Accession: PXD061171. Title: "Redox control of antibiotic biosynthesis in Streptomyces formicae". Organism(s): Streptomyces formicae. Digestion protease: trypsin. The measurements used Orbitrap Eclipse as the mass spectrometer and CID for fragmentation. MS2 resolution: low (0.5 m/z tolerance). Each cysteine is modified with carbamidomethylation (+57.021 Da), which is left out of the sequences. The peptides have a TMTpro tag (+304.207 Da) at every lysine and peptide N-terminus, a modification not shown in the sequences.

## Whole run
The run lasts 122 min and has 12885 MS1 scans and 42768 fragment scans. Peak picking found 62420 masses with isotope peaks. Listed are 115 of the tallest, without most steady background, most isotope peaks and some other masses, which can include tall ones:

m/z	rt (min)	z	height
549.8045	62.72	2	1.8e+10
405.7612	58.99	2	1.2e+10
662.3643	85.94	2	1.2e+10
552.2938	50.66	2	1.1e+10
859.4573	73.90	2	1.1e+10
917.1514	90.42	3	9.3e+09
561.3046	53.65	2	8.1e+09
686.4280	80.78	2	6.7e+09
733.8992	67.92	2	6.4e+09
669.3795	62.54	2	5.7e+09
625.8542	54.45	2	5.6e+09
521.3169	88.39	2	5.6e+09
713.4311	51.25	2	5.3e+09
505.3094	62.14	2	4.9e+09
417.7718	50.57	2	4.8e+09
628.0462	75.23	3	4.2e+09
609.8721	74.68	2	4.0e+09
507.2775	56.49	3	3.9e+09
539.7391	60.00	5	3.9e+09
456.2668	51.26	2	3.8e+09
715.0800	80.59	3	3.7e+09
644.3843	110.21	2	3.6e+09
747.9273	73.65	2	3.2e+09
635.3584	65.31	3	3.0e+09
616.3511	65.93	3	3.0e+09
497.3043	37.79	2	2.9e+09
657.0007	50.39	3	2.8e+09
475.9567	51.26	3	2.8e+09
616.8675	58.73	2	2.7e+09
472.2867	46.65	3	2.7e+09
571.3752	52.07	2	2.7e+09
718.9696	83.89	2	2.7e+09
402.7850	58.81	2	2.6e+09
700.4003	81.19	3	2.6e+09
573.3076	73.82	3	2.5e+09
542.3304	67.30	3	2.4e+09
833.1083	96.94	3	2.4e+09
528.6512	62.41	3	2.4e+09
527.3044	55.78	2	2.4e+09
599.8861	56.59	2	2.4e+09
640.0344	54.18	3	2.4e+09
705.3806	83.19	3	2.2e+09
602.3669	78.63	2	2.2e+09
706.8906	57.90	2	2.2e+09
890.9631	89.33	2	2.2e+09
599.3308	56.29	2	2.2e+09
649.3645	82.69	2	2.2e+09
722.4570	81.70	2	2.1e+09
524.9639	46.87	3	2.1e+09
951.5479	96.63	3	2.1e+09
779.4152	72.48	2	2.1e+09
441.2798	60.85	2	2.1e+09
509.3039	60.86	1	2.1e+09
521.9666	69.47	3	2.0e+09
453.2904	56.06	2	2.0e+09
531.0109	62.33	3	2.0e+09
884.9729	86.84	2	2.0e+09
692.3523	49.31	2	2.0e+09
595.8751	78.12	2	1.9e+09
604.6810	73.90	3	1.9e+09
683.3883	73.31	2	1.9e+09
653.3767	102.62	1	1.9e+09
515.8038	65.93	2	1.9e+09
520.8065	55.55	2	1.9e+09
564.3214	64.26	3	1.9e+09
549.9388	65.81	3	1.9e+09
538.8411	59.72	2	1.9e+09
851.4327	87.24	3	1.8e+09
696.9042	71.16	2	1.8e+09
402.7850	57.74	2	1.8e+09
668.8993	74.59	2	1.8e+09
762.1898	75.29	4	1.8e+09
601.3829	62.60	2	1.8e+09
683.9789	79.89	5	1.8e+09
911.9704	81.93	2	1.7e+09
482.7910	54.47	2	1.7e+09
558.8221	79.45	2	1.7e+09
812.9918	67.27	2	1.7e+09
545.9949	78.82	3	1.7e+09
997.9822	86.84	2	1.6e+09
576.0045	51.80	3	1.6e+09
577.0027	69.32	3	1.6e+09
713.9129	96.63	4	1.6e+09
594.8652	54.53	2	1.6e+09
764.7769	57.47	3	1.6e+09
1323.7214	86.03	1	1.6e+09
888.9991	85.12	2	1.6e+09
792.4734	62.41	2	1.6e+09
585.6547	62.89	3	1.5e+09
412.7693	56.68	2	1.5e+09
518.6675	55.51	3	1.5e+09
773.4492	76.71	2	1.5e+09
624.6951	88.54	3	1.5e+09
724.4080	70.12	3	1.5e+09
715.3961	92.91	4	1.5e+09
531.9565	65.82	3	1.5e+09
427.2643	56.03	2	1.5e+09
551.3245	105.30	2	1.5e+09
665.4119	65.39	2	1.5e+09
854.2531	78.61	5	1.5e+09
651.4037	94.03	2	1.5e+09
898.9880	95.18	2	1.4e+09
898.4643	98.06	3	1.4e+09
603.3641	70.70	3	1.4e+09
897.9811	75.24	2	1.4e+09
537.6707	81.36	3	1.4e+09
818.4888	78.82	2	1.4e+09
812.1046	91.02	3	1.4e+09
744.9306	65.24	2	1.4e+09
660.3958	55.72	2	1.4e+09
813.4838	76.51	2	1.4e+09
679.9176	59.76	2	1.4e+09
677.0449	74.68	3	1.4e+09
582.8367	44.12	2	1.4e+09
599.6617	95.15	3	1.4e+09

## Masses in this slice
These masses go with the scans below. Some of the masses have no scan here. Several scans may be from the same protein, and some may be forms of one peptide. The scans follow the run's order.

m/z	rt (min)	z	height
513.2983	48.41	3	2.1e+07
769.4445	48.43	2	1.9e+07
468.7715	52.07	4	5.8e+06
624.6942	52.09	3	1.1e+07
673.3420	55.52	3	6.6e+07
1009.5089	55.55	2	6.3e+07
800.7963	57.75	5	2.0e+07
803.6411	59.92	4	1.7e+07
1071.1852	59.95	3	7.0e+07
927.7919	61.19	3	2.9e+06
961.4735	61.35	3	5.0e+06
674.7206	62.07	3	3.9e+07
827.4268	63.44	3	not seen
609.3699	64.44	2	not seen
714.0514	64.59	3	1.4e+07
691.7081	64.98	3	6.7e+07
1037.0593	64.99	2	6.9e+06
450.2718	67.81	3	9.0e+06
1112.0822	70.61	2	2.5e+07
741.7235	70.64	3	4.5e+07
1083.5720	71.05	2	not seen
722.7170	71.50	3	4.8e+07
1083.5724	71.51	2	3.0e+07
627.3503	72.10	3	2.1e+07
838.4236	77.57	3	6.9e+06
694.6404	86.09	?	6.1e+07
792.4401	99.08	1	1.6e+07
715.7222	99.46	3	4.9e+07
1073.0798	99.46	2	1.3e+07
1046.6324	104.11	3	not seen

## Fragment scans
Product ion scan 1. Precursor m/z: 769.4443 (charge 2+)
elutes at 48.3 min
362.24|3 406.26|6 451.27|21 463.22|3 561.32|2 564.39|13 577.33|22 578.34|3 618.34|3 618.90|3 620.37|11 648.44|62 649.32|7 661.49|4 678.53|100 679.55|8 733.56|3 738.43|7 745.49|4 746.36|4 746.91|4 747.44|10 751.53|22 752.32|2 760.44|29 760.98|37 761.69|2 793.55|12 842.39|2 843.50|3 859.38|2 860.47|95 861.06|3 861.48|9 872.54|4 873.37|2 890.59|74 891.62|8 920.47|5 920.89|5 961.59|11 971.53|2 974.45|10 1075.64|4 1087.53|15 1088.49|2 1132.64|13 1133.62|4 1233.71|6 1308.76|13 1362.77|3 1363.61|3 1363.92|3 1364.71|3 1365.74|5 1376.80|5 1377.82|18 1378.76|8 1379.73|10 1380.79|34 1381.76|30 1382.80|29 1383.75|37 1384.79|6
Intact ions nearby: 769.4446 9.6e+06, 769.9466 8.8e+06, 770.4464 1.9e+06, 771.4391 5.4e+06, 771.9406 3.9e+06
Proposed peptide: TGNAPN[Deamidated]NLK (95%)
Fragment matches:
406.26: b1
451.27: y1
463.22: b2
564.39: y2
577.33: b3
578.34: b3 M+1
620.37: a4
648.44: b4
649.32: b4 M+1
661.49: y3-NH3
678.53: y3
679.55: y3 M+1
745.49: b5
760.44: parent-H2O 2+
793.55: y4
842.39: b6-H2O
843.50: b6-NH3
860.47: b6
872.54: y5-H2O
873.37: y5-H2O M+1
890.59: y5
891.62: y5 M+1
961.59: y6
974.45: b7
1075.64: y7
1087.53: b8
1088.49: b8 M+1
1132.64: y8
1133.62: y8 M+1

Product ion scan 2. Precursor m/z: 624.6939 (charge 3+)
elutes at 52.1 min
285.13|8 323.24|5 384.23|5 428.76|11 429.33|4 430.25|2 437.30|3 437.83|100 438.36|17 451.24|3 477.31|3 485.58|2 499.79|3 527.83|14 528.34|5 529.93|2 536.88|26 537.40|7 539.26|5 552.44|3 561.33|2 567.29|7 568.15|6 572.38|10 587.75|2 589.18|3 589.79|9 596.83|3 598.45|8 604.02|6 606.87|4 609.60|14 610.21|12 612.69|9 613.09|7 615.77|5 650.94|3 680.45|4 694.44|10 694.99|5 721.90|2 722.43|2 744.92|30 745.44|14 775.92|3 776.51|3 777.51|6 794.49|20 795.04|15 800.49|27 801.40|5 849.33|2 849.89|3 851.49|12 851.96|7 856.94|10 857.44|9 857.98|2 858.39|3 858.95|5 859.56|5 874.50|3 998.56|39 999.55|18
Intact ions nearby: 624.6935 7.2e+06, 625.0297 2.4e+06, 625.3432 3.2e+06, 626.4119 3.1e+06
Proposed peptide: TAPPEPTPPAGTK (90%)
Fragment matches:
428.76: y6-H2O 2+
437.83: y6 2+
451.24: y1
477.31: b2
527.83: y8-H2O 2+
536.88: y8 2+
552.44: y2
609.60: y3
680.45: y4
777.51: y5
800.49: b5
801.40: b5 M+1
857.44: y6-NH3
874.50: y6
998.56: b7
999.55: b7 M+1

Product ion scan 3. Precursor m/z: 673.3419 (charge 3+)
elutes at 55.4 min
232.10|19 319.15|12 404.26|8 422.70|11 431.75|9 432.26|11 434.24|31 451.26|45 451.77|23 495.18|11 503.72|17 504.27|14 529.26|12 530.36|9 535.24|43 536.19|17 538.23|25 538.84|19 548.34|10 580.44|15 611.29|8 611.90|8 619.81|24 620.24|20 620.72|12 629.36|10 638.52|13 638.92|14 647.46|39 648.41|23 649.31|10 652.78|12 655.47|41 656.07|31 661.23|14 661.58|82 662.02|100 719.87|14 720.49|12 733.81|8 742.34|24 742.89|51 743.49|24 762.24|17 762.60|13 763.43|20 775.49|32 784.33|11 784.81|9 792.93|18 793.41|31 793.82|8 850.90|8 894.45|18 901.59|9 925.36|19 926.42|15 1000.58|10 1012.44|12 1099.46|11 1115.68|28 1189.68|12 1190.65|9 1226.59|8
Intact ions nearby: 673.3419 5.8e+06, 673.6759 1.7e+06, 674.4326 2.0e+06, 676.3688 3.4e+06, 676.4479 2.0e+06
Proposed peptide: VGSVQSGSSYNLTDSGR (99%)
Fragment matches:
232.10: y2
319.15: y3
404.26: b1
434.24: y4
503.72: b8 2+
535.24: y5
536.19: y5 M+1
548.34: b3
619.81: b10-H2O 2+
647.46: b4
742.89: b12 2+
775.49: b5
793.41: b13 2+
850.90: b14 2+
901.59: b7-H2O
925.36: y8
1012.44: y9
1099.46: y10
1226.59: y12-NH3

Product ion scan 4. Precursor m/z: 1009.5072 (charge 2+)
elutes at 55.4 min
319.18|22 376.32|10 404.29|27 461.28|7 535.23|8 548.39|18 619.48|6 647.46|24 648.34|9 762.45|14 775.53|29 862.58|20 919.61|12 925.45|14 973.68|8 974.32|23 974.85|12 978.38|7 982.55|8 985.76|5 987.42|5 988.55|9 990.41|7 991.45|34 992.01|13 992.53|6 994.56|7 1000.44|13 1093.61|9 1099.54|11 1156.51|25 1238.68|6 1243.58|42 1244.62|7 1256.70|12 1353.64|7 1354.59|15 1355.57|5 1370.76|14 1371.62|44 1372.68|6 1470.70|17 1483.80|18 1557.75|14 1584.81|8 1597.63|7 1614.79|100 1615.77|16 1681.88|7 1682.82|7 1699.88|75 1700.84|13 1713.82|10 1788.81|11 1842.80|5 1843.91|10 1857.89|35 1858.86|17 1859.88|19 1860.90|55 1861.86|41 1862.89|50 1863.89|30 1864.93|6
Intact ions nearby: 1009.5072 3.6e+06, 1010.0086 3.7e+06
The same neutral mass as scan 3, in a different charge state and at about the same time. Shared peaks include scan 3's b1, b3, b4, b5, y3, y5, y8 and y10.
Proposed peptide: VGSVQSGSSYNLTDSGR (99%)
Fragment matches:
319.18: y3
376.32: a1
404.29: b1
461.28: b2
535.23: y5
548.39: b3
619.48: a4
647.46: b4
648.34: y6
762.45: y7
775.53: b5
862.58: b6
919.61: b7
925.45: y8
988.55: b8-H2O
994.56: y9-H2O
1000.44: parent-H2O 2+
1093.61: b9
1099.54: y10
1156.51: y11
1238.68: b10-H2O
1243.58: y12
1244.62: y12 M+1
1256.70: b10
1354.59: y13-NH3
1355.57: y13-NH3 M+1
1370.76: b11
1371.62: y13
1372.68: y13 M+1
1470.70: y14
1483.80: b12
1557.75: y15
1584.81: b13
1597.63: y16-NH3
1614.79: y16
1615.77: y16 M+1
1681.88: b14-H2O
1699.88: b14
1700.84: b14 M+1
1843.91: b16

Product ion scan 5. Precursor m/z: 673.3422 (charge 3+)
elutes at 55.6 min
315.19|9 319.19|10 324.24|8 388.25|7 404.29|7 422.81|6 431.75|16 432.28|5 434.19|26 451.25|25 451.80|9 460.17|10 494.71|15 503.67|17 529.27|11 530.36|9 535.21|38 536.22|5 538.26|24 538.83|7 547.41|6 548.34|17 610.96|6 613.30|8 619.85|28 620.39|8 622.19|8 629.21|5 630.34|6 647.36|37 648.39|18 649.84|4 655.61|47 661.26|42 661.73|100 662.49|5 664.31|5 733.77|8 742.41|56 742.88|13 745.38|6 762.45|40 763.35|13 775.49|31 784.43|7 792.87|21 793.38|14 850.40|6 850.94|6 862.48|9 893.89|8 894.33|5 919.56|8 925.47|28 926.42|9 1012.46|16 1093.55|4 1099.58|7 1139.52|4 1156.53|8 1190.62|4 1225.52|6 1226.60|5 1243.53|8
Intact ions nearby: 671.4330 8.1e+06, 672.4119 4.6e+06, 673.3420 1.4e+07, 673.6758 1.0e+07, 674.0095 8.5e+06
The same precursor as scan 3 and at about the same time. The peaks in common include scan 3's b8 2+, b12 2+, y3, y4, y5, y8, y9 and y10.
Proposed peptide: VGSVQSGSSYNLTDSGR (99%)
Fragment matches:
319.19: y3
324.24: b4 2+
404.29: b1
431.75: b6 2+
434.19: y4
494.71: b8-H2O 2+
503.67: b8 2+
535.21: y5
536.22: y5 M+1
538.26: b9-H2O 2+
547.41: b9 2+
548.34: b3
613.30: y12-H2O 2+
619.85: b10-H2O 2+
622.19: y12 2+
647.36: b4
648.39: y6
742.41: b12 2+
745.38: y7-NH3
762.45: y7
763.35: y7 M+1
775.49: b5
792.87: b13 2+
850.40: b14 2+
862.48: b6
893.89: b15 2+
919.56: b7
925.47: y8
926.42: y8 M+1
1012.46: y9
1093.55: b9
1099.58: y10
1139.52: y11-NH3
1156.53: y11
1225.52: y12-H2O
1226.60: y12-H2O M+1
1243.53: y12

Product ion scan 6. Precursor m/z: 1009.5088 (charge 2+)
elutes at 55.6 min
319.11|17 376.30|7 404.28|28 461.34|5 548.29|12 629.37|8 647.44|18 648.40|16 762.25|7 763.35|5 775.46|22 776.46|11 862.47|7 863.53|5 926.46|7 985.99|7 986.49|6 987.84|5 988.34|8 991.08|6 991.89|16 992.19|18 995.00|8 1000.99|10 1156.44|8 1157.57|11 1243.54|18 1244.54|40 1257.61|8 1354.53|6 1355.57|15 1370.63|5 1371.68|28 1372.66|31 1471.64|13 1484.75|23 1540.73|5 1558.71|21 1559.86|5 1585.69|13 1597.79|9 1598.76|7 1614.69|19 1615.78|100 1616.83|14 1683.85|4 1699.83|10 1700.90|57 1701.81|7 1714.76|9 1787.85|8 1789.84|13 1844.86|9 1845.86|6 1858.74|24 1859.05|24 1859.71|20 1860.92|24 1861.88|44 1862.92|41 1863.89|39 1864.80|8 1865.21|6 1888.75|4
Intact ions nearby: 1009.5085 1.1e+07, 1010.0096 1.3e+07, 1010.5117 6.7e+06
Same neutral mass as scan 3, at another charge and at about the same time. Shared peaks include scan 3's b1, b3, b4, b5 and y3.
Proposed peptide: VGSVQSGSSYNLTDSGR (99%)
Fragment matches:
319.11: y3
376.30: a1
404.28: b1
461.34: b2
548.29: b3
629.37: b4-H2O
647.44: b4
762.25: y7
775.46: b5
776.46: b5 M+1
862.47: b6
863.53: b6 M+1
1156.44: y11
1243.54: y12
1354.53: y13-NH3
1370.63: b11
1371.68: y13
1540.73: y15-NH3
1597.79: y16-NH3
1598.76: y16-NH3 M+1
1614.69: y16
1699.83: b14

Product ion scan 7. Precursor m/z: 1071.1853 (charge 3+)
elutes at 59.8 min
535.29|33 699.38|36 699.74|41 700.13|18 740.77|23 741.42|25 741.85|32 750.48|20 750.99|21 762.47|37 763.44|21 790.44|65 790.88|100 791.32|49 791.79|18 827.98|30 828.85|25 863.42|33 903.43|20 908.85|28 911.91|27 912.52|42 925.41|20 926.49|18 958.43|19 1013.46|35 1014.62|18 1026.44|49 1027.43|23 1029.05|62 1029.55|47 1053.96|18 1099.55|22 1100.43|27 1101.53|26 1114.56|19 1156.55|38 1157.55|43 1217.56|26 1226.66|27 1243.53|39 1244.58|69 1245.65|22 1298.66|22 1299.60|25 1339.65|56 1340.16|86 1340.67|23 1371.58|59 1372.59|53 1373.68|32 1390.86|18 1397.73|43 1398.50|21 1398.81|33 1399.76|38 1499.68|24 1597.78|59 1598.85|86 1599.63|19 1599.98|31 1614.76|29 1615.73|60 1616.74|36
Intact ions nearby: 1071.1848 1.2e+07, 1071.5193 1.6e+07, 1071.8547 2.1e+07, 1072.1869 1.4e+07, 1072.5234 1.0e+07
Relative to scan 5, this peptide measures about 1193.53 Da heavier. Shared peaks include scan 5's y5, y7, y8, y10, y11 and y12. Shifted by that mass, divided by the ion's charge: that scan's b1 to 1597.78 (b13 here), b8 2+ to 1100.43 (b20 2+ here), b12 2+ to 1339.65 (b24 2+ here).
Proposed peptide: GTGNTQYSGQVTVGSVQSGSSYNLTDSGR (90%)
Fragment matches:
535.29: y5
762.47: y7
763.44: y7 M+1
827.98: b14 2+
863.42: b6
911.91: b16-H2O 2+
925.41: y8
1026.44: b7
1027.43: b7 M+1
1099.55: y10
1100.43: b20 2+
1156.55: y11
1243.53: y12
1298.66: b10
1339.65: b24 2+
1371.58: y13
1372.59: y13 M+1
1397.73: b11
1597.78: b13
1614.76: y16

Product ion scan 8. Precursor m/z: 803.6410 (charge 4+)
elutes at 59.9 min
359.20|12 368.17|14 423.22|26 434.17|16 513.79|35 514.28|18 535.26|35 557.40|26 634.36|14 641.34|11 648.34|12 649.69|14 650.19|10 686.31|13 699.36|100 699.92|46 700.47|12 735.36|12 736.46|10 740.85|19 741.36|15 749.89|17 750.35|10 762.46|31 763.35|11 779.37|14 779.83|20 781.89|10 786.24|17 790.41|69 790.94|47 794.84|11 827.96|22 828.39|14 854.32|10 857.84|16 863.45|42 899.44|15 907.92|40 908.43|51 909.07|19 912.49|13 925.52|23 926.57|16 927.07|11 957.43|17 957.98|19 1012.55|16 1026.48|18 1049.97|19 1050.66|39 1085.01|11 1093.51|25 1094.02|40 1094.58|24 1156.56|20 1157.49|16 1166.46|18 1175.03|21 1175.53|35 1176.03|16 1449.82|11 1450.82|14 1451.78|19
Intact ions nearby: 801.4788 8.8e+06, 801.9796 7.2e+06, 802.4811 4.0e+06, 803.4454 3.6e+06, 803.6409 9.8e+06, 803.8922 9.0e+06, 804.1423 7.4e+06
Same neutral mass as scan 7, at another charge and at about the same time. Recurring here: that scan's b6, b7, b14 2+, y5, y7, y8 and y11.
Proposed peptide: GTGNTQYSGQVTVGSVQSGSSYNLTDSGR (99%)
Fragment matches:
434.17: y4
513.79: b7 2+
535.26: y5
634.36: b4
648.34: y6
686.31: y13 2+
699.36: b11 2+
735.36: b5
762.46: y7
763.35: y7 M+1
779.37: y15 2+
827.96: b14 2+
863.45: b6
907.92: y18 2+
925.52: y8
926.57: y8 M+1
957.43: y19 2+
1012.55: y9
1026.48: b7
1049.97: y21 2+
1093.51: y22 2+
1156.56: y11
1157.49: y11 M+1
1175.53: y23 2+

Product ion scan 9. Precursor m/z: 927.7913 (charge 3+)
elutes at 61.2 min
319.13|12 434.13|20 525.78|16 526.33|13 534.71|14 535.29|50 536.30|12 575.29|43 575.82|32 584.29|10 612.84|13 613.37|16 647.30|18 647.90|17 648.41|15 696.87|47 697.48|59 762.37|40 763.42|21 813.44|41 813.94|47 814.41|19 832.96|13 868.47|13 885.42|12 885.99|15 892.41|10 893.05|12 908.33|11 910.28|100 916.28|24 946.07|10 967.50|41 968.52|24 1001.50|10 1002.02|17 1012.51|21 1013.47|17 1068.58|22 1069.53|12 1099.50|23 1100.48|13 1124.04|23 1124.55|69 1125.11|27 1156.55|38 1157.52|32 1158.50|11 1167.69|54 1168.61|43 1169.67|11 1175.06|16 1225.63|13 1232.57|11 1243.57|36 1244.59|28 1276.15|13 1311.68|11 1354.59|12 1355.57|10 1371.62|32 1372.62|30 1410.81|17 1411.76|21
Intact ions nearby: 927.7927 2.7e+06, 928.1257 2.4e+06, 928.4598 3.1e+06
Relative to scan 7, the neutral mass is about 430.18 Da lighter. Recurring here: scan 7's y5, y7, y10, y11, y12 and y13. Shifted by that mass, divided by the ion's charge: scan 7's b10 to 868.47 (b5 here), b11 to 967.50 (b6 here), b13 to 1167.69 (b8 here), b20 2+ to 885.42 (b15 2+ here), b24 2+ to 1124.55 (b19 2+ here).
Proposed peptide: QYSGQVTVGSVQSGSSYNLTDSGR (99%)
Fragment matches:
319.13: y3
434.13: y4
535.29: y5
536.30: y5 M+1
762.37: y7
763.42: y7 M+1
813.44: b13 2+
832.96: b14-H2O 2+
868.47: b5
885.42: b15 2+
908.33: y18 2+ or y8-NH3
967.50: b6
968.52: b6 M+1
1001.50: b17-H2O 2+
1012.51: y9
1013.47: y9 M+1
1068.58: b7
1069.53: b7 M+1
1099.50: y10
1100.48: y10 M+1
1124.55: b19 2+
1156.55: y11
1157.52: y11 M+1
1167.69: b8
1168.61: b8 M+1
1175.06: y23 2+ or b20 2+
1232.57: b21 2+
1243.57: y12
1244.59: y12 M+1
1311.68: b10
1354.59: y13-NH3
1355.57: y13-NH3 M+1
1371.62: y13
1372.62: y13 M+1
1410.81: b11

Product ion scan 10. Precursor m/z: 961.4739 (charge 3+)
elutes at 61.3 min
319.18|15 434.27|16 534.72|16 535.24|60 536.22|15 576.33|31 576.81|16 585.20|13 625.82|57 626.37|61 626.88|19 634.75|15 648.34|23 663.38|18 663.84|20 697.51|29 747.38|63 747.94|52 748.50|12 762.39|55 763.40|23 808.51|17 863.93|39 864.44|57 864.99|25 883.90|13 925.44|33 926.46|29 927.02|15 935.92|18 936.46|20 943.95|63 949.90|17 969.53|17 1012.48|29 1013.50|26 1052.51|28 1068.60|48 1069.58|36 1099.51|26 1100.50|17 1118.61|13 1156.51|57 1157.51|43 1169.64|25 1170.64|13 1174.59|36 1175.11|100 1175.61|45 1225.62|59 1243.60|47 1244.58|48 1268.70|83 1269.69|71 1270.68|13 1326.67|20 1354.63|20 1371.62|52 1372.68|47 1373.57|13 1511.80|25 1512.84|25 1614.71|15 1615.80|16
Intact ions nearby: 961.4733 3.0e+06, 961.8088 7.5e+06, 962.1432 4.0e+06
Relative to scan 9, this peptide measures about 101.05 Da heavier. Recurring here: that scan's y4, y5, y7, y9, y10, y11, y12 and y13. Moved by the same mass: that scan's b5 to 969.53 (b6 here), b6 to 1068.60 (b7 here), b7 to 1169.64 (b8 here), b8 to 1268.70 (b9 here), b11 to 1511.80 (b12 here).
Proposed peptide: TQYSGQVTVGSVQSGSSYNLTDSGR (99%)
Fragment matches:
319.18: y3
434.27: y4
535.24: y5
536.22: y5 M+1
648.34: y6
663.38: b10 2+
697.51: b3
747.38: b12-H2O 2+
762.39: y7
763.40: y7 M+1
864.44: b14 2+
925.44: y8
927.02: b16-H2O 2+
936.46: b16 2+
969.53: b6
1012.48: y9
1068.60: b7
1069.58: b7 M+1
1099.51: y10
1100.50: y10 M+1
1156.51: y11
1157.51: y11 M+1
1169.64: b8
1170.64: b8 M+1
1174.59: b20 2+
1243.60: y12
1268.70: b9
1269.69: b9 M+1
1354.63: b24 2+ or y13-NH3
1371.62: y13
1372.68: y13 M+1
1511.80: b12
1512.84: b12 M+1
1614.71: y16
1615.80: y16 M+1

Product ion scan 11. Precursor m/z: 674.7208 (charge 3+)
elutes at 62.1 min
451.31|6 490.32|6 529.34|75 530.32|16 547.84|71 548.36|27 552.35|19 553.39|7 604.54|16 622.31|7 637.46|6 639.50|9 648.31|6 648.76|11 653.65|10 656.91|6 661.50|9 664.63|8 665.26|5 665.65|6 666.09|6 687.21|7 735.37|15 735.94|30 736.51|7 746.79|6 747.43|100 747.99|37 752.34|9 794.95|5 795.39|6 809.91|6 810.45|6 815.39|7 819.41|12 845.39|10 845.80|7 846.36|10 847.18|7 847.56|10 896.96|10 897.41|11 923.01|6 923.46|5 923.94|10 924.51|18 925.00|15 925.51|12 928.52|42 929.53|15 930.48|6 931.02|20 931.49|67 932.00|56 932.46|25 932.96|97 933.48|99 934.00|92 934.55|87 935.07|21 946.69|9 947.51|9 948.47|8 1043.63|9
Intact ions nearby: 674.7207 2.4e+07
Proposed peptide: EKIDINGDGSPLR (99%)
Fragment matches:
529.34: y5
530.32: y5 M+1
547.84: b4 2+
604.54: b5 2+
661.50: b6 2+
747.43: b8 2+
794.95: y12 2+
815.39: y8
819.41: b10 2+
924.51: b12 2+
928.52: y9
929.53: y9 M+1
1043.63: y10

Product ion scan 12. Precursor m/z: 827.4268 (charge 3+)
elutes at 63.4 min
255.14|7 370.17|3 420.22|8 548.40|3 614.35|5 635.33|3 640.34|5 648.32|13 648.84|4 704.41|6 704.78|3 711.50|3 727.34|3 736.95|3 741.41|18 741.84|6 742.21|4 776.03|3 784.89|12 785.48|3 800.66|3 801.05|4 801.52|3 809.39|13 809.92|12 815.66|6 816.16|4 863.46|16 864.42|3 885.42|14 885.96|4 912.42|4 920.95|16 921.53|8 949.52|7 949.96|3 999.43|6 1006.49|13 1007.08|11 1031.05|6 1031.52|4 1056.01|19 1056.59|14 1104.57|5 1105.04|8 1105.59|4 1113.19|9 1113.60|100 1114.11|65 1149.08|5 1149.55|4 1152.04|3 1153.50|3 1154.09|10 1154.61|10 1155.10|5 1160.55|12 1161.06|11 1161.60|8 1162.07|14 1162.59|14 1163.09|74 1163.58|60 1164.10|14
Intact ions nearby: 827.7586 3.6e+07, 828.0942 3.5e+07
Proposed peptide: DGASLDKWSSNAGNVDVH (99%)
Fragment matches:
255.14: y2
370.17: y3
420.22: b1
548.40: b3
635.33: b4
640.34: y6
648.32: b7 2+
711.50: y7
741.41: b8 2+
784.89: b9 2+
809.39: y12 2+
863.46: b6
864.42: b6 M+1
885.42: b11 2+
912.42: y9
920.95: b12 2+
949.52: b13 2+
999.43: y10
1006.49: b14 2+
1031.05: y17 2+
1056.01: b15 2+
1105.04: b16-NH3 2+ or b16-H2O 2+
1113.60: b16 2+
1154.09: b17-H2O 2+
1163.09: b17 2+

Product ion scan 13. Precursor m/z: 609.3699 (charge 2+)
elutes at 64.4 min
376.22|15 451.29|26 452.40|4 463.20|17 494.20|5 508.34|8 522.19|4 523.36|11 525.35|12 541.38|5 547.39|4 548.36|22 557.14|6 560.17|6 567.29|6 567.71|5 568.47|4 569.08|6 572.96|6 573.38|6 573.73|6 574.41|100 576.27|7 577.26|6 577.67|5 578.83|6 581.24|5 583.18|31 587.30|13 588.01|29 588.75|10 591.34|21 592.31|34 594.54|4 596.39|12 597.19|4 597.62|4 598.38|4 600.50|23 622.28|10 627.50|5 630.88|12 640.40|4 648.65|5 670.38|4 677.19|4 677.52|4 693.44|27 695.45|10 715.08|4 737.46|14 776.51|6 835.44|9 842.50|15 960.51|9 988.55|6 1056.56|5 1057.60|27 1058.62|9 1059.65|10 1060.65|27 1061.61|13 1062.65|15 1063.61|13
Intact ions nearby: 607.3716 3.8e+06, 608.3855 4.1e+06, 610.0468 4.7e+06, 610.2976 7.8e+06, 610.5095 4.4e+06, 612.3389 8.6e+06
Proposed peptide: AFVAPPVGR (90%)
Fragment matches:
376.22: b1
508.34: y5-NH3
523.36: b2
525.35: y5
594.54: a3
596.39: y6
597.19: y6 M+1
600.50: parent-H2O 2+
622.28: b3
693.44: b4
695.45: y7
842.50: y8

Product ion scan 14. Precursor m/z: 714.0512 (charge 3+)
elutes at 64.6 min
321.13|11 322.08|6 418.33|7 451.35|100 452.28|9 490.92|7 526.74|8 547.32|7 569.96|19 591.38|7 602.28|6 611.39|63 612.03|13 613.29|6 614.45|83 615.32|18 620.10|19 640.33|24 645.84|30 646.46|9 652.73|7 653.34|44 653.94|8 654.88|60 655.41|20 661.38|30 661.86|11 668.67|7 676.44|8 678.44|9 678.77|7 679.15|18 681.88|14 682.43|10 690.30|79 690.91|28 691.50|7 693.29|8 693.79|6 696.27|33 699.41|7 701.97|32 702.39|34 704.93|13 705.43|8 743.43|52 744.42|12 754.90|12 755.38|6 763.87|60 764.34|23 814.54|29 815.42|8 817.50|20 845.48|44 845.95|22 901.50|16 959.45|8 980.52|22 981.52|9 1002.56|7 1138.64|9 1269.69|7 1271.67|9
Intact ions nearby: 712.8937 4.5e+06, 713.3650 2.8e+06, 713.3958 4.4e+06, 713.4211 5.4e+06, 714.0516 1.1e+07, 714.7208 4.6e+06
Proposed peptide: AAAGELYGTTSAEYK (99%)
Fragment matches:
451.35: y1
452.28: y1 M+1
490.92: b7 2+
569.96: b9 2+
611.39: b10-H2O 2+
614.45: y2
615.32: y2 M+1
654.88: b11-H2O 2+
676.44: a5
690.30: b12-H2O 2+
699.41: b12 2+
743.43: y3
744.42: y3 M+1
754.90: b13-H2O 2+
763.87: b13 2+
814.54: y4
815.42: y4 M+1
817.50: b6
845.48: b14 2+
901.50: y5
980.52: b7
981.52: b7 M+1
1002.56: y6
1138.64: b9

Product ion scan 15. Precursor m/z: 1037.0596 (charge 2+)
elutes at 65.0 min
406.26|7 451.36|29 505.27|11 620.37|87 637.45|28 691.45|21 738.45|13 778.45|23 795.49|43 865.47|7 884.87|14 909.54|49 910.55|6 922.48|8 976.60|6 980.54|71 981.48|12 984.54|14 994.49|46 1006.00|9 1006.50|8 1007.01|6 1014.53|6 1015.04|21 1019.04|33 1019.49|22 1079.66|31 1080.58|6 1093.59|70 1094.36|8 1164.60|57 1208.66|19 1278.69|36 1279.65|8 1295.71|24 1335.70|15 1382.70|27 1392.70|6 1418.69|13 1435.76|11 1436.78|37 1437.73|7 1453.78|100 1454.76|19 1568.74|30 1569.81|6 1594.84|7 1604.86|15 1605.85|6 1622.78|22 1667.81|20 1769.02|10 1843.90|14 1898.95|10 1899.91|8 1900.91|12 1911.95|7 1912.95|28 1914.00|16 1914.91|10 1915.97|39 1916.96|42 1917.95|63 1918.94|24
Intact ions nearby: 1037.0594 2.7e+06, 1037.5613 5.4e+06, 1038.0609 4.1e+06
Proposed peptide: TVDASSEVANGTWK (99%)
Fragment matches:
406.26: b1
451.36: y1
505.27: b2
620.37: b3
637.45: y2
691.45: b4
738.45: y3
778.45: b5
795.49: y4
865.47: b6
909.54: y5
910.55: y5 M+1
976.60: b7-H2O
980.54: y6
981.48: y6 M+1
994.49: b7
1079.66: y7
1080.58: y7 M+1
1093.59: b8
1164.60: b9
1208.66: y8
1278.69: b10
1279.65: b10 M+1
1295.71: y9
1335.70: b11
1382.70: y10
1418.69: b12-H2O
1435.76: y11-H2O
1436.78: b12
1437.73: b12 M+1
1453.78: y11
1454.76: y11 M+1
1568.74: y12
1569.81: y12 M+1
1594.84: a13
1604.86: b13-H2O
1622.78: b13
1667.81: y13

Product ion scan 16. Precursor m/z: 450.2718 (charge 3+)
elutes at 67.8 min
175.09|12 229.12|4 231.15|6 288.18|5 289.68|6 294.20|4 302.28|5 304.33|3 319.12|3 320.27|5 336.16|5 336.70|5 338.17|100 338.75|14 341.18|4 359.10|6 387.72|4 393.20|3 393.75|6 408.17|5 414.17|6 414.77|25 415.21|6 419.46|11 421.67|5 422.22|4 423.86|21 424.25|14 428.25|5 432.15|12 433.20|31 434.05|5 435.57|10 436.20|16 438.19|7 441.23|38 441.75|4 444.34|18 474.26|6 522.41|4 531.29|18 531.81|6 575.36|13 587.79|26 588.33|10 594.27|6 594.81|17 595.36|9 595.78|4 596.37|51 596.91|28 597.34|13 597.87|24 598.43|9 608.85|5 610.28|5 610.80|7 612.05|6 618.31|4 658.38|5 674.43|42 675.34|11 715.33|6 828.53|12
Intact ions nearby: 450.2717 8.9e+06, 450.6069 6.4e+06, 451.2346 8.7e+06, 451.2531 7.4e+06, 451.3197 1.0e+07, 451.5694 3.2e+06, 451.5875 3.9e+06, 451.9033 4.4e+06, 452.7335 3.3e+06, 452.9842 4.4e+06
Proposed peptide: RVDVTWLR (99%)
Fragment matches:
175.09: y1
338.17: y5 2+ or b3 2+
387.72: b4 2+
433.20: a1
444.34: parent-H2O 3+
474.26: y3
531.29: b6 2+
575.36: y4
587.79: b7 2+
658.38: b3-NH3
674.43: y5

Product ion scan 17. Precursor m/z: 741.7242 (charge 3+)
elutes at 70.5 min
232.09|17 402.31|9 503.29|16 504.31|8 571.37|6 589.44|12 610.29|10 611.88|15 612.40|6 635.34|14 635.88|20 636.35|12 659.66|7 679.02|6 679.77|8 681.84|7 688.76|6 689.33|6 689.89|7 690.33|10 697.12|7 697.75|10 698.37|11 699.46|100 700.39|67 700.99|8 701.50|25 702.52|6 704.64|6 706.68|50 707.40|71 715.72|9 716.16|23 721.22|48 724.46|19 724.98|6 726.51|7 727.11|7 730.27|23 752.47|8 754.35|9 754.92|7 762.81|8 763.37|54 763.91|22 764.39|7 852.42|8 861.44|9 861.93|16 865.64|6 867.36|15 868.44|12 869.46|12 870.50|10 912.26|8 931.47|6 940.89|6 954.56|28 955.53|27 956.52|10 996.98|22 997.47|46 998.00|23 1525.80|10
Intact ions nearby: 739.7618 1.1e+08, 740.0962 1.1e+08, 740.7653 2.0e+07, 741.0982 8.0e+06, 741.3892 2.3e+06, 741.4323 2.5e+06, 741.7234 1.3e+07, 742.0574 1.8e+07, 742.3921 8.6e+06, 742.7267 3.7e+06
Proposed peptide: GVQYDSPTSDGLPVTGIGR (99%)
Fragment matches:
232.09: y2
402.31: y4
503.29: y5
571.37: b3-H2O
589.44: b3
635.34: y13 2+
679.02: y14 2+
699.46: y7
706.68: b11 2+
724.46: a4
752.47: b4
763.37: b12 2+
861.44: b14 2+
867.36: b5
954.56: b6
996.98: b17 2+

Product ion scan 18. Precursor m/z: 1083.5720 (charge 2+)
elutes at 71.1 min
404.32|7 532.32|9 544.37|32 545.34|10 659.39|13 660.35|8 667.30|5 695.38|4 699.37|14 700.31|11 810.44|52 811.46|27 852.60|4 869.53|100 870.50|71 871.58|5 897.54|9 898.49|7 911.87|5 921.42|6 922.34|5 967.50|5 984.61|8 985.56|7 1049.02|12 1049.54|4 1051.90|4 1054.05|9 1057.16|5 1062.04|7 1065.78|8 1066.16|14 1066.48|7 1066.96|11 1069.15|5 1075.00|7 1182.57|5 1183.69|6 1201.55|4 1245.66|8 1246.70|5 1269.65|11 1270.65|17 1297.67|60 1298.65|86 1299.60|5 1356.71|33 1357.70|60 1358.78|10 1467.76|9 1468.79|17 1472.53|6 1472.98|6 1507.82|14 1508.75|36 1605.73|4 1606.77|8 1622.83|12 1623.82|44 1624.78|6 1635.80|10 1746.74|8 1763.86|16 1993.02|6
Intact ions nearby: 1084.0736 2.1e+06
Relative to scan 17, this peptide measures about 57.02 Da lighter. Recurring here: scan 17's y7. Shifted by that mass: scan 17's b3 to 532.32 (b2 here), b4 to 695.38 (b3 here), b5 to 810.44 (b4 here), b6 to 897.54 (b5 here).
Proposed peptide: VQYDSPTSDGLPVTGIGR (90%)
Fragment matches:
404.32: b1
532.32: b2
667.30: a3
695.38: b3
699.37: y7
810.44: b4
811.46: b4 M+1
852.60: y9-NH3
869.53: y9
870.50: y9 M+1
897.54: b5
898.49: b5 M+1
967.50: y10-NH3
984.61: y10
1182.57: b8
1269.65: y13
1297.67: b9
1356.71: y14
1467.76: b11
1635.80: a13
1746.74: b14-H2O

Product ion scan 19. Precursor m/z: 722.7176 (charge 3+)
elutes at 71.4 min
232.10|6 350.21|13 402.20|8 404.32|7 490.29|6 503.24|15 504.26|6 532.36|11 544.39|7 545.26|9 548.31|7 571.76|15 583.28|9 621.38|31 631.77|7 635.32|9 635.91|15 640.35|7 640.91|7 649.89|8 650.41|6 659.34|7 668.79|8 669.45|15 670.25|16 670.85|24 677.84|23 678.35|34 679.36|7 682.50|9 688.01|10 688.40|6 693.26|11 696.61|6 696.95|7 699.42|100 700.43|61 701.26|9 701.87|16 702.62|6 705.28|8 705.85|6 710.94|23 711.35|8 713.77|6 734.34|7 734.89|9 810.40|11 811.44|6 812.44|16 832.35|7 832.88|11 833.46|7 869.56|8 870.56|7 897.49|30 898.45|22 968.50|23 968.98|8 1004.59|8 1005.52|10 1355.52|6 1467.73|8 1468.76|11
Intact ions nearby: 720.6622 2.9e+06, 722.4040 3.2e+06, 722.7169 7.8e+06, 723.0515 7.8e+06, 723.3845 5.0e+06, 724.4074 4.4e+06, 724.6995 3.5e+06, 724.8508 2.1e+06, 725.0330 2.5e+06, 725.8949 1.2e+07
The same neutral mass as scan 18, in a different charge state and at about the same time. The peaks in common include scan 18's b1, b2, b4, b5, b11, y7 and y9.
Proposed peptide: VQYDSPTSDGLPVTGIGR (99%)
Fragment matches:
232.10: y2
350.21: y7 2+
402.20: y4
404.32: b1
503.24: y5
532.36: b2
548.31: b7 2+
635.32: y13 2+
640.35: b9-H2O 2+
668.79: b10-H2O 2+
677.84: b10 2+
699.42: y7
734.34: b11 2+
810.40: b4
811.44: b4 M+1
812.44: y8
832.88: b13 2+
869.56: y9
897.49: b5
898.45: b5 M+1
968.50: b16 2+
1467.73: b11

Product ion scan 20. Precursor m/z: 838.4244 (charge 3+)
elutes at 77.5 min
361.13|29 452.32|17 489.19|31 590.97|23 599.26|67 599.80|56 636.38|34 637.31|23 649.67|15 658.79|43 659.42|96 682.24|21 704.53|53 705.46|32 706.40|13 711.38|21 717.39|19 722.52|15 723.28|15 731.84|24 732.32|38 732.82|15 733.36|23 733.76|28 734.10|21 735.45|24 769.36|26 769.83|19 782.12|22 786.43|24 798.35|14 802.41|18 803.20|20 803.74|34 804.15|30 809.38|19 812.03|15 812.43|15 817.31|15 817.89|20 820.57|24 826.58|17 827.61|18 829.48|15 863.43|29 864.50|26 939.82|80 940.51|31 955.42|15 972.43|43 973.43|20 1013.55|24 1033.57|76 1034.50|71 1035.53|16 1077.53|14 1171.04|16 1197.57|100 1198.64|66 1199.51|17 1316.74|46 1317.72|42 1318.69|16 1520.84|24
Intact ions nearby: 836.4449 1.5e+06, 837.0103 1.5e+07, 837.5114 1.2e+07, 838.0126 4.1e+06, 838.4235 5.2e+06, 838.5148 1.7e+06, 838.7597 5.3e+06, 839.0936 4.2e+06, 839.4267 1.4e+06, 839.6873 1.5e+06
Proposed peptide: FSTAEDNQPSVGIQVFQGER (99%)
Fragment matches:
361.13: y3
452.32: b1
489.19: y4
636.38: y5
658.79: y12 2+
711.38: b4
717.39: y6-H2O
723.28: y13 2+
731.84: b11-H2O 2+
735.45: y6
769.36: b12 2+
812.43: a5
863.43: y7
939.82: b15 2+
955.42: b6
1033.57: y9
1077.53: b17 2+
1197.57: b8
1198.64: b8 M+1
1316.74: y12
1317.72: y12 M+1

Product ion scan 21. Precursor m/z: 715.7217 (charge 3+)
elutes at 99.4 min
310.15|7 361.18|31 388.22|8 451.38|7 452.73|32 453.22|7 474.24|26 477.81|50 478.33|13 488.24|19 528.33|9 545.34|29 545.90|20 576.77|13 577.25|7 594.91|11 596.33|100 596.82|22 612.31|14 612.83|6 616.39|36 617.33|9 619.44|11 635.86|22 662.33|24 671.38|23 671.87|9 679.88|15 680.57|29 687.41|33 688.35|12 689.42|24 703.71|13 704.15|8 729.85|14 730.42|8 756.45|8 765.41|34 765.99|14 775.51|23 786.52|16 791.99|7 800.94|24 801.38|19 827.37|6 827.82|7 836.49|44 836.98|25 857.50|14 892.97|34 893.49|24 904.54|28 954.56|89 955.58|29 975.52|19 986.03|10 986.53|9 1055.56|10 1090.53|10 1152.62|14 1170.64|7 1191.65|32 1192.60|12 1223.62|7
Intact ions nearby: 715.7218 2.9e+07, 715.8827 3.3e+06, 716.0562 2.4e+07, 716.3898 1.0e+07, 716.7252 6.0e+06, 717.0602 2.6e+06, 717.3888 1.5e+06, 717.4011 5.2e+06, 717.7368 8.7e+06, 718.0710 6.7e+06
Proposed peptide: LDELEADTPAVAAALWR (99%)
Fragment matches:
361.18: y2
388.22: b4 2+
452.73: b5 2+
474.24: y3
477.81: y9 2+
528.33: y10 2+ or y4-NH3
545.34: y4
596.33: b8 2+
616.39: y5
617.33: y5 M+1
635.86: b9-H2O 2+
662.33: b3
671.38: b10-H2O 2+
680.57: b10 2+
687.41: y6
688.35: y6 M+1
729.85: b11 2+
756.45: b12-H2O 2+
765.41: b12 2+
775.51: b4
786.52: y7
791.99: b13-H2O 2+
800.94: b13 2+
827.37: b14-H2O 2+
836.49: b14 2+
857.50: y8
892.97: b15 2+
904.54: b5
954.56: y9
955.58: y9 M+1
975.52: b6
986.03: b16 2+
1055.56: y10
1090.53: b7
1152.62: y11-H2O
1170.64: y11
1191.65: b8
1192.60: b8 M+1
1223.62: y12-H2O

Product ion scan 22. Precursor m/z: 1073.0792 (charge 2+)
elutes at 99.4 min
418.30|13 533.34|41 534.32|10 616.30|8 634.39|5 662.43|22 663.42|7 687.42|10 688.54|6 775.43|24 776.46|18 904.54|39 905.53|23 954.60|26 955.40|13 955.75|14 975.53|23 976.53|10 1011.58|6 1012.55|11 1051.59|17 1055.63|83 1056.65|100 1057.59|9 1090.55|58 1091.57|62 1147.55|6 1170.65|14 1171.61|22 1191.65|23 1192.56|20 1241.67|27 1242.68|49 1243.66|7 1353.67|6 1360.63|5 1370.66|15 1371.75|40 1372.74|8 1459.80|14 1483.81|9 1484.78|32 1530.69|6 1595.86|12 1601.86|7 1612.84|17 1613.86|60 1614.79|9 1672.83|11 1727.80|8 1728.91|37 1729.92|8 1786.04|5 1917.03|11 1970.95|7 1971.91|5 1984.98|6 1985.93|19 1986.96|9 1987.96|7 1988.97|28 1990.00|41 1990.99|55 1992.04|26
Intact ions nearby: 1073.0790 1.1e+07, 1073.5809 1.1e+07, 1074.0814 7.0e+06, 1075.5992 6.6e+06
The same neutral mass as scan 21, in a different charge state and at about the same time. Recurring here: that scan's b6, b7, b8, y5, y6, y9, y10 and y11.
Proposed peptide: LDELEADTPAVAAALWR (99%)
Fragment matches:
418.30: b1
533.34: b2
534.32: b2 M+1
616.30: y5
634.39: a3
662.43: b3
663.42: b3 M+1
687.42: y6
775.43: b4
904.54: b5
905.53: b5 M+1
954.60: y9
955.40: y9 M+1
975.53: b6
976.53: b6 M+1
1055.63: y10
1090.55: b7
1170.65: y11
1191.65: b8
1192.56: b8 M+1
1241.67: y12
1353.67: y13-NH3
1370.66: y13
1483.81: y14
1595.86: y15-NH3
1612.84: y15
1727.80: y16
1970.95: b16
1971.91: b16 M+1

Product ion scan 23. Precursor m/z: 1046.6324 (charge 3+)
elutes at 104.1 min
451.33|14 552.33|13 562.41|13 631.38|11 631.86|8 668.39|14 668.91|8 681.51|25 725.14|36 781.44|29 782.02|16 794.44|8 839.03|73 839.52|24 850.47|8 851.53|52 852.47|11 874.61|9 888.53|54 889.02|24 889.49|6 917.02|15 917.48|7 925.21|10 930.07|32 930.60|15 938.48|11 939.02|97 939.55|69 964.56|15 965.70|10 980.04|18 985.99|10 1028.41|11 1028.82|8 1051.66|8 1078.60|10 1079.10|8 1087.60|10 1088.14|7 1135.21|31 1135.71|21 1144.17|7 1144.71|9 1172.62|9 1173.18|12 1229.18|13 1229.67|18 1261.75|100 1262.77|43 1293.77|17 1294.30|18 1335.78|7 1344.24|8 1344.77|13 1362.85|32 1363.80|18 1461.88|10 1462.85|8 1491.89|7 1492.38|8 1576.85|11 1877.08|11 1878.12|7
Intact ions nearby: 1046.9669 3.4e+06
Proposed peptide: GDVKDVLLLDVTPLSLGIETK (99%)
Fragment matches:
451.33: y1
552.33: y2
562.41: b5 2+
631.38: y9 2+
668.39: b7 2+
681.51: y3
725.14: b8 2+
781.44: b9 2+
794.44: y4
839.03: b10 2+
851.53: y5
852.47: y5 M+1
888.53: b11 2+
930.07: b12-H2O 2+
939.02: b12 2+
964.56: y6
965.70: y6 M+1
1051.66: y7
1078.60: b15-H2O 2+
1087.60: b15 2+
1135.21: b16-H2O 2+
1144.17: b16 2+
1173.18: b17 2+
1229.67: b18 2+
1261.75: y9
1262.77: y9 M+1
1293.77: b19 2+
1335.78: b7
1344.24: b20 2+
1362.85: y10
1363.80: y10 M+1
1461.88: y11
1462.85: y11 M+1
1576.85: y12
1877.08: b12
1878.12: b12 M+1

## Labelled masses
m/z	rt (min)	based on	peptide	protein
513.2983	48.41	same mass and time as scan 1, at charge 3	TGNAPN[Deamidated]NLK	Neutral metalloproteinase (A0A291QGJ2)
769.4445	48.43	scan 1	TGNAPN[Deamidated]NLK	Neutral metalloproteinase (A0A291QGJ2)
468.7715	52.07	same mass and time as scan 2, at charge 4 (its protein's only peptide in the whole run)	TAPPEPTPPAGTK	Protein serine/threonine phosphatase PrpC, regulation of stationary phase (A0A291Q8L2) (rests on one peptide)
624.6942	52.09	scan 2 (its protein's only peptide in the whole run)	TAPPEPTPPAGTK	Protein serine/threonine phosphatase PrpC, regulation of stationary phase (A0A291Q8L2) (rests on one peptide)
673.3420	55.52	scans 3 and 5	VGSVQSGSSYNLTDSGR	Neutral metalloproteinase (A0A291QGJ2)
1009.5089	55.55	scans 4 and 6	VGSVQSGSSYNLTDSGR	Neutral metalloproteinase (A0A291QGJ2)
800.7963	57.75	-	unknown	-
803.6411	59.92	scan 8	GTGNTQYSGQVTVGSVQSGSSYNLTDSGR	Neutral metalloproteinase (A0A291QGJ2)
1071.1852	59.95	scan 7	GTGNTQYSGQVTVGSVQSGSSYNLTDSGR	Neutral metalloproteinase (A0A291QGJ2)
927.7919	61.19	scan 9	QYSGQVTVGSVQSGSSYNLTDSGR	Neutral metalloproteinase (A0A291QGJ2)
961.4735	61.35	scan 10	TQYSGQVTVGSVQSGSSYNLTDSGR	Neutral metalloproteinase (A0A291QGJ2)
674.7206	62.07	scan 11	EKIDINGDGSPLR	Neutral metalloproteinase (A0A291QGJ2)
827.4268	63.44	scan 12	DGASLDKWSSNAGNVDVH	Neutral metalloproteinase (A0A291QGJ2)
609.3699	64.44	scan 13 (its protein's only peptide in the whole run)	AFVAPPVGR	Uncharacterized protein (A0A291QA49) (rests on one peptide)
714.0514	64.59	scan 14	AAAGELYGTTSAEYK	Neutral metalloproteinase (A0A291QGJ2)
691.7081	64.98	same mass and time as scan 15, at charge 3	TVDASSEVANGTWK	Neutral metalloproteinase (A0A291QGJ2)
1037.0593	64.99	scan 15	TVDASSEVANGTWK	Neutral metalloproteinase (A0A291QGJ2)
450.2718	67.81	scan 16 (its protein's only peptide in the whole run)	RVDVTWLR	TesB-like acyl-CoA thioesterase 5 (A0A291QIY5) (rests on one peptide)
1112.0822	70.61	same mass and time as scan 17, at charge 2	GVQYDSPTSDGLPVTGIGR	Neutral metalloproteinase (A0A291QGJ2)
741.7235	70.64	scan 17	GVQYDSPTSDGLPVTGIGR	Neutral metalloproteinase (A0A291QGJ2)
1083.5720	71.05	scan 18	VQYDSPTSDGLPVTGIGR	Neutral metalloproteinase (A0A291QGJ2)
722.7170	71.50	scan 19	VQYDSPTSDGLPVTGIGR	Neutral metalloproteinase (A0A291QGJ2)
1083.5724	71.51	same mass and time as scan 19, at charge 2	VQYDSPTSDGLPVTGIGR	Neutral metalloproteinase (A0A291QGJ2)
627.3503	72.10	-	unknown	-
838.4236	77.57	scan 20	FSTAEDNQPSVGIQVFQGER	dnaK
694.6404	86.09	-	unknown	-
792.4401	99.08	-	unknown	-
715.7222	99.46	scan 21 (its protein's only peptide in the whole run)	LDELEADTPAVAAALWR	Enhanced intracellular survival protein (A0A291QA97) (rests on one peptide)
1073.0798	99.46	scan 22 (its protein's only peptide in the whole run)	LDELEADTPAVAAALWR	Enhanced intracellular survival protein (A0A291QA97) (rests on one peptide)
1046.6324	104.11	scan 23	GDVKDVLLLDVTPLSLGIETK	dnaK

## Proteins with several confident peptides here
- Scans 1, 3, 4, 5, 6, 7, 8, 9, 10, 11, 12, 14, 15, 17, 18 and 19: 11 peptides of Neutral metalloproteinase (KY5_5586c, A0A291QGJ2). These scans cover residues 229-257, 418-430, 438-455, 479-497, 527-541, 590-598 and 642-655 of its 677 residues.
- Scans 20 and 23: 2 peptides of Chaperone protein DnaK (dnaK, A0A291QK95). These scans cover residues 360-380 and 402-421 of its 617 residues.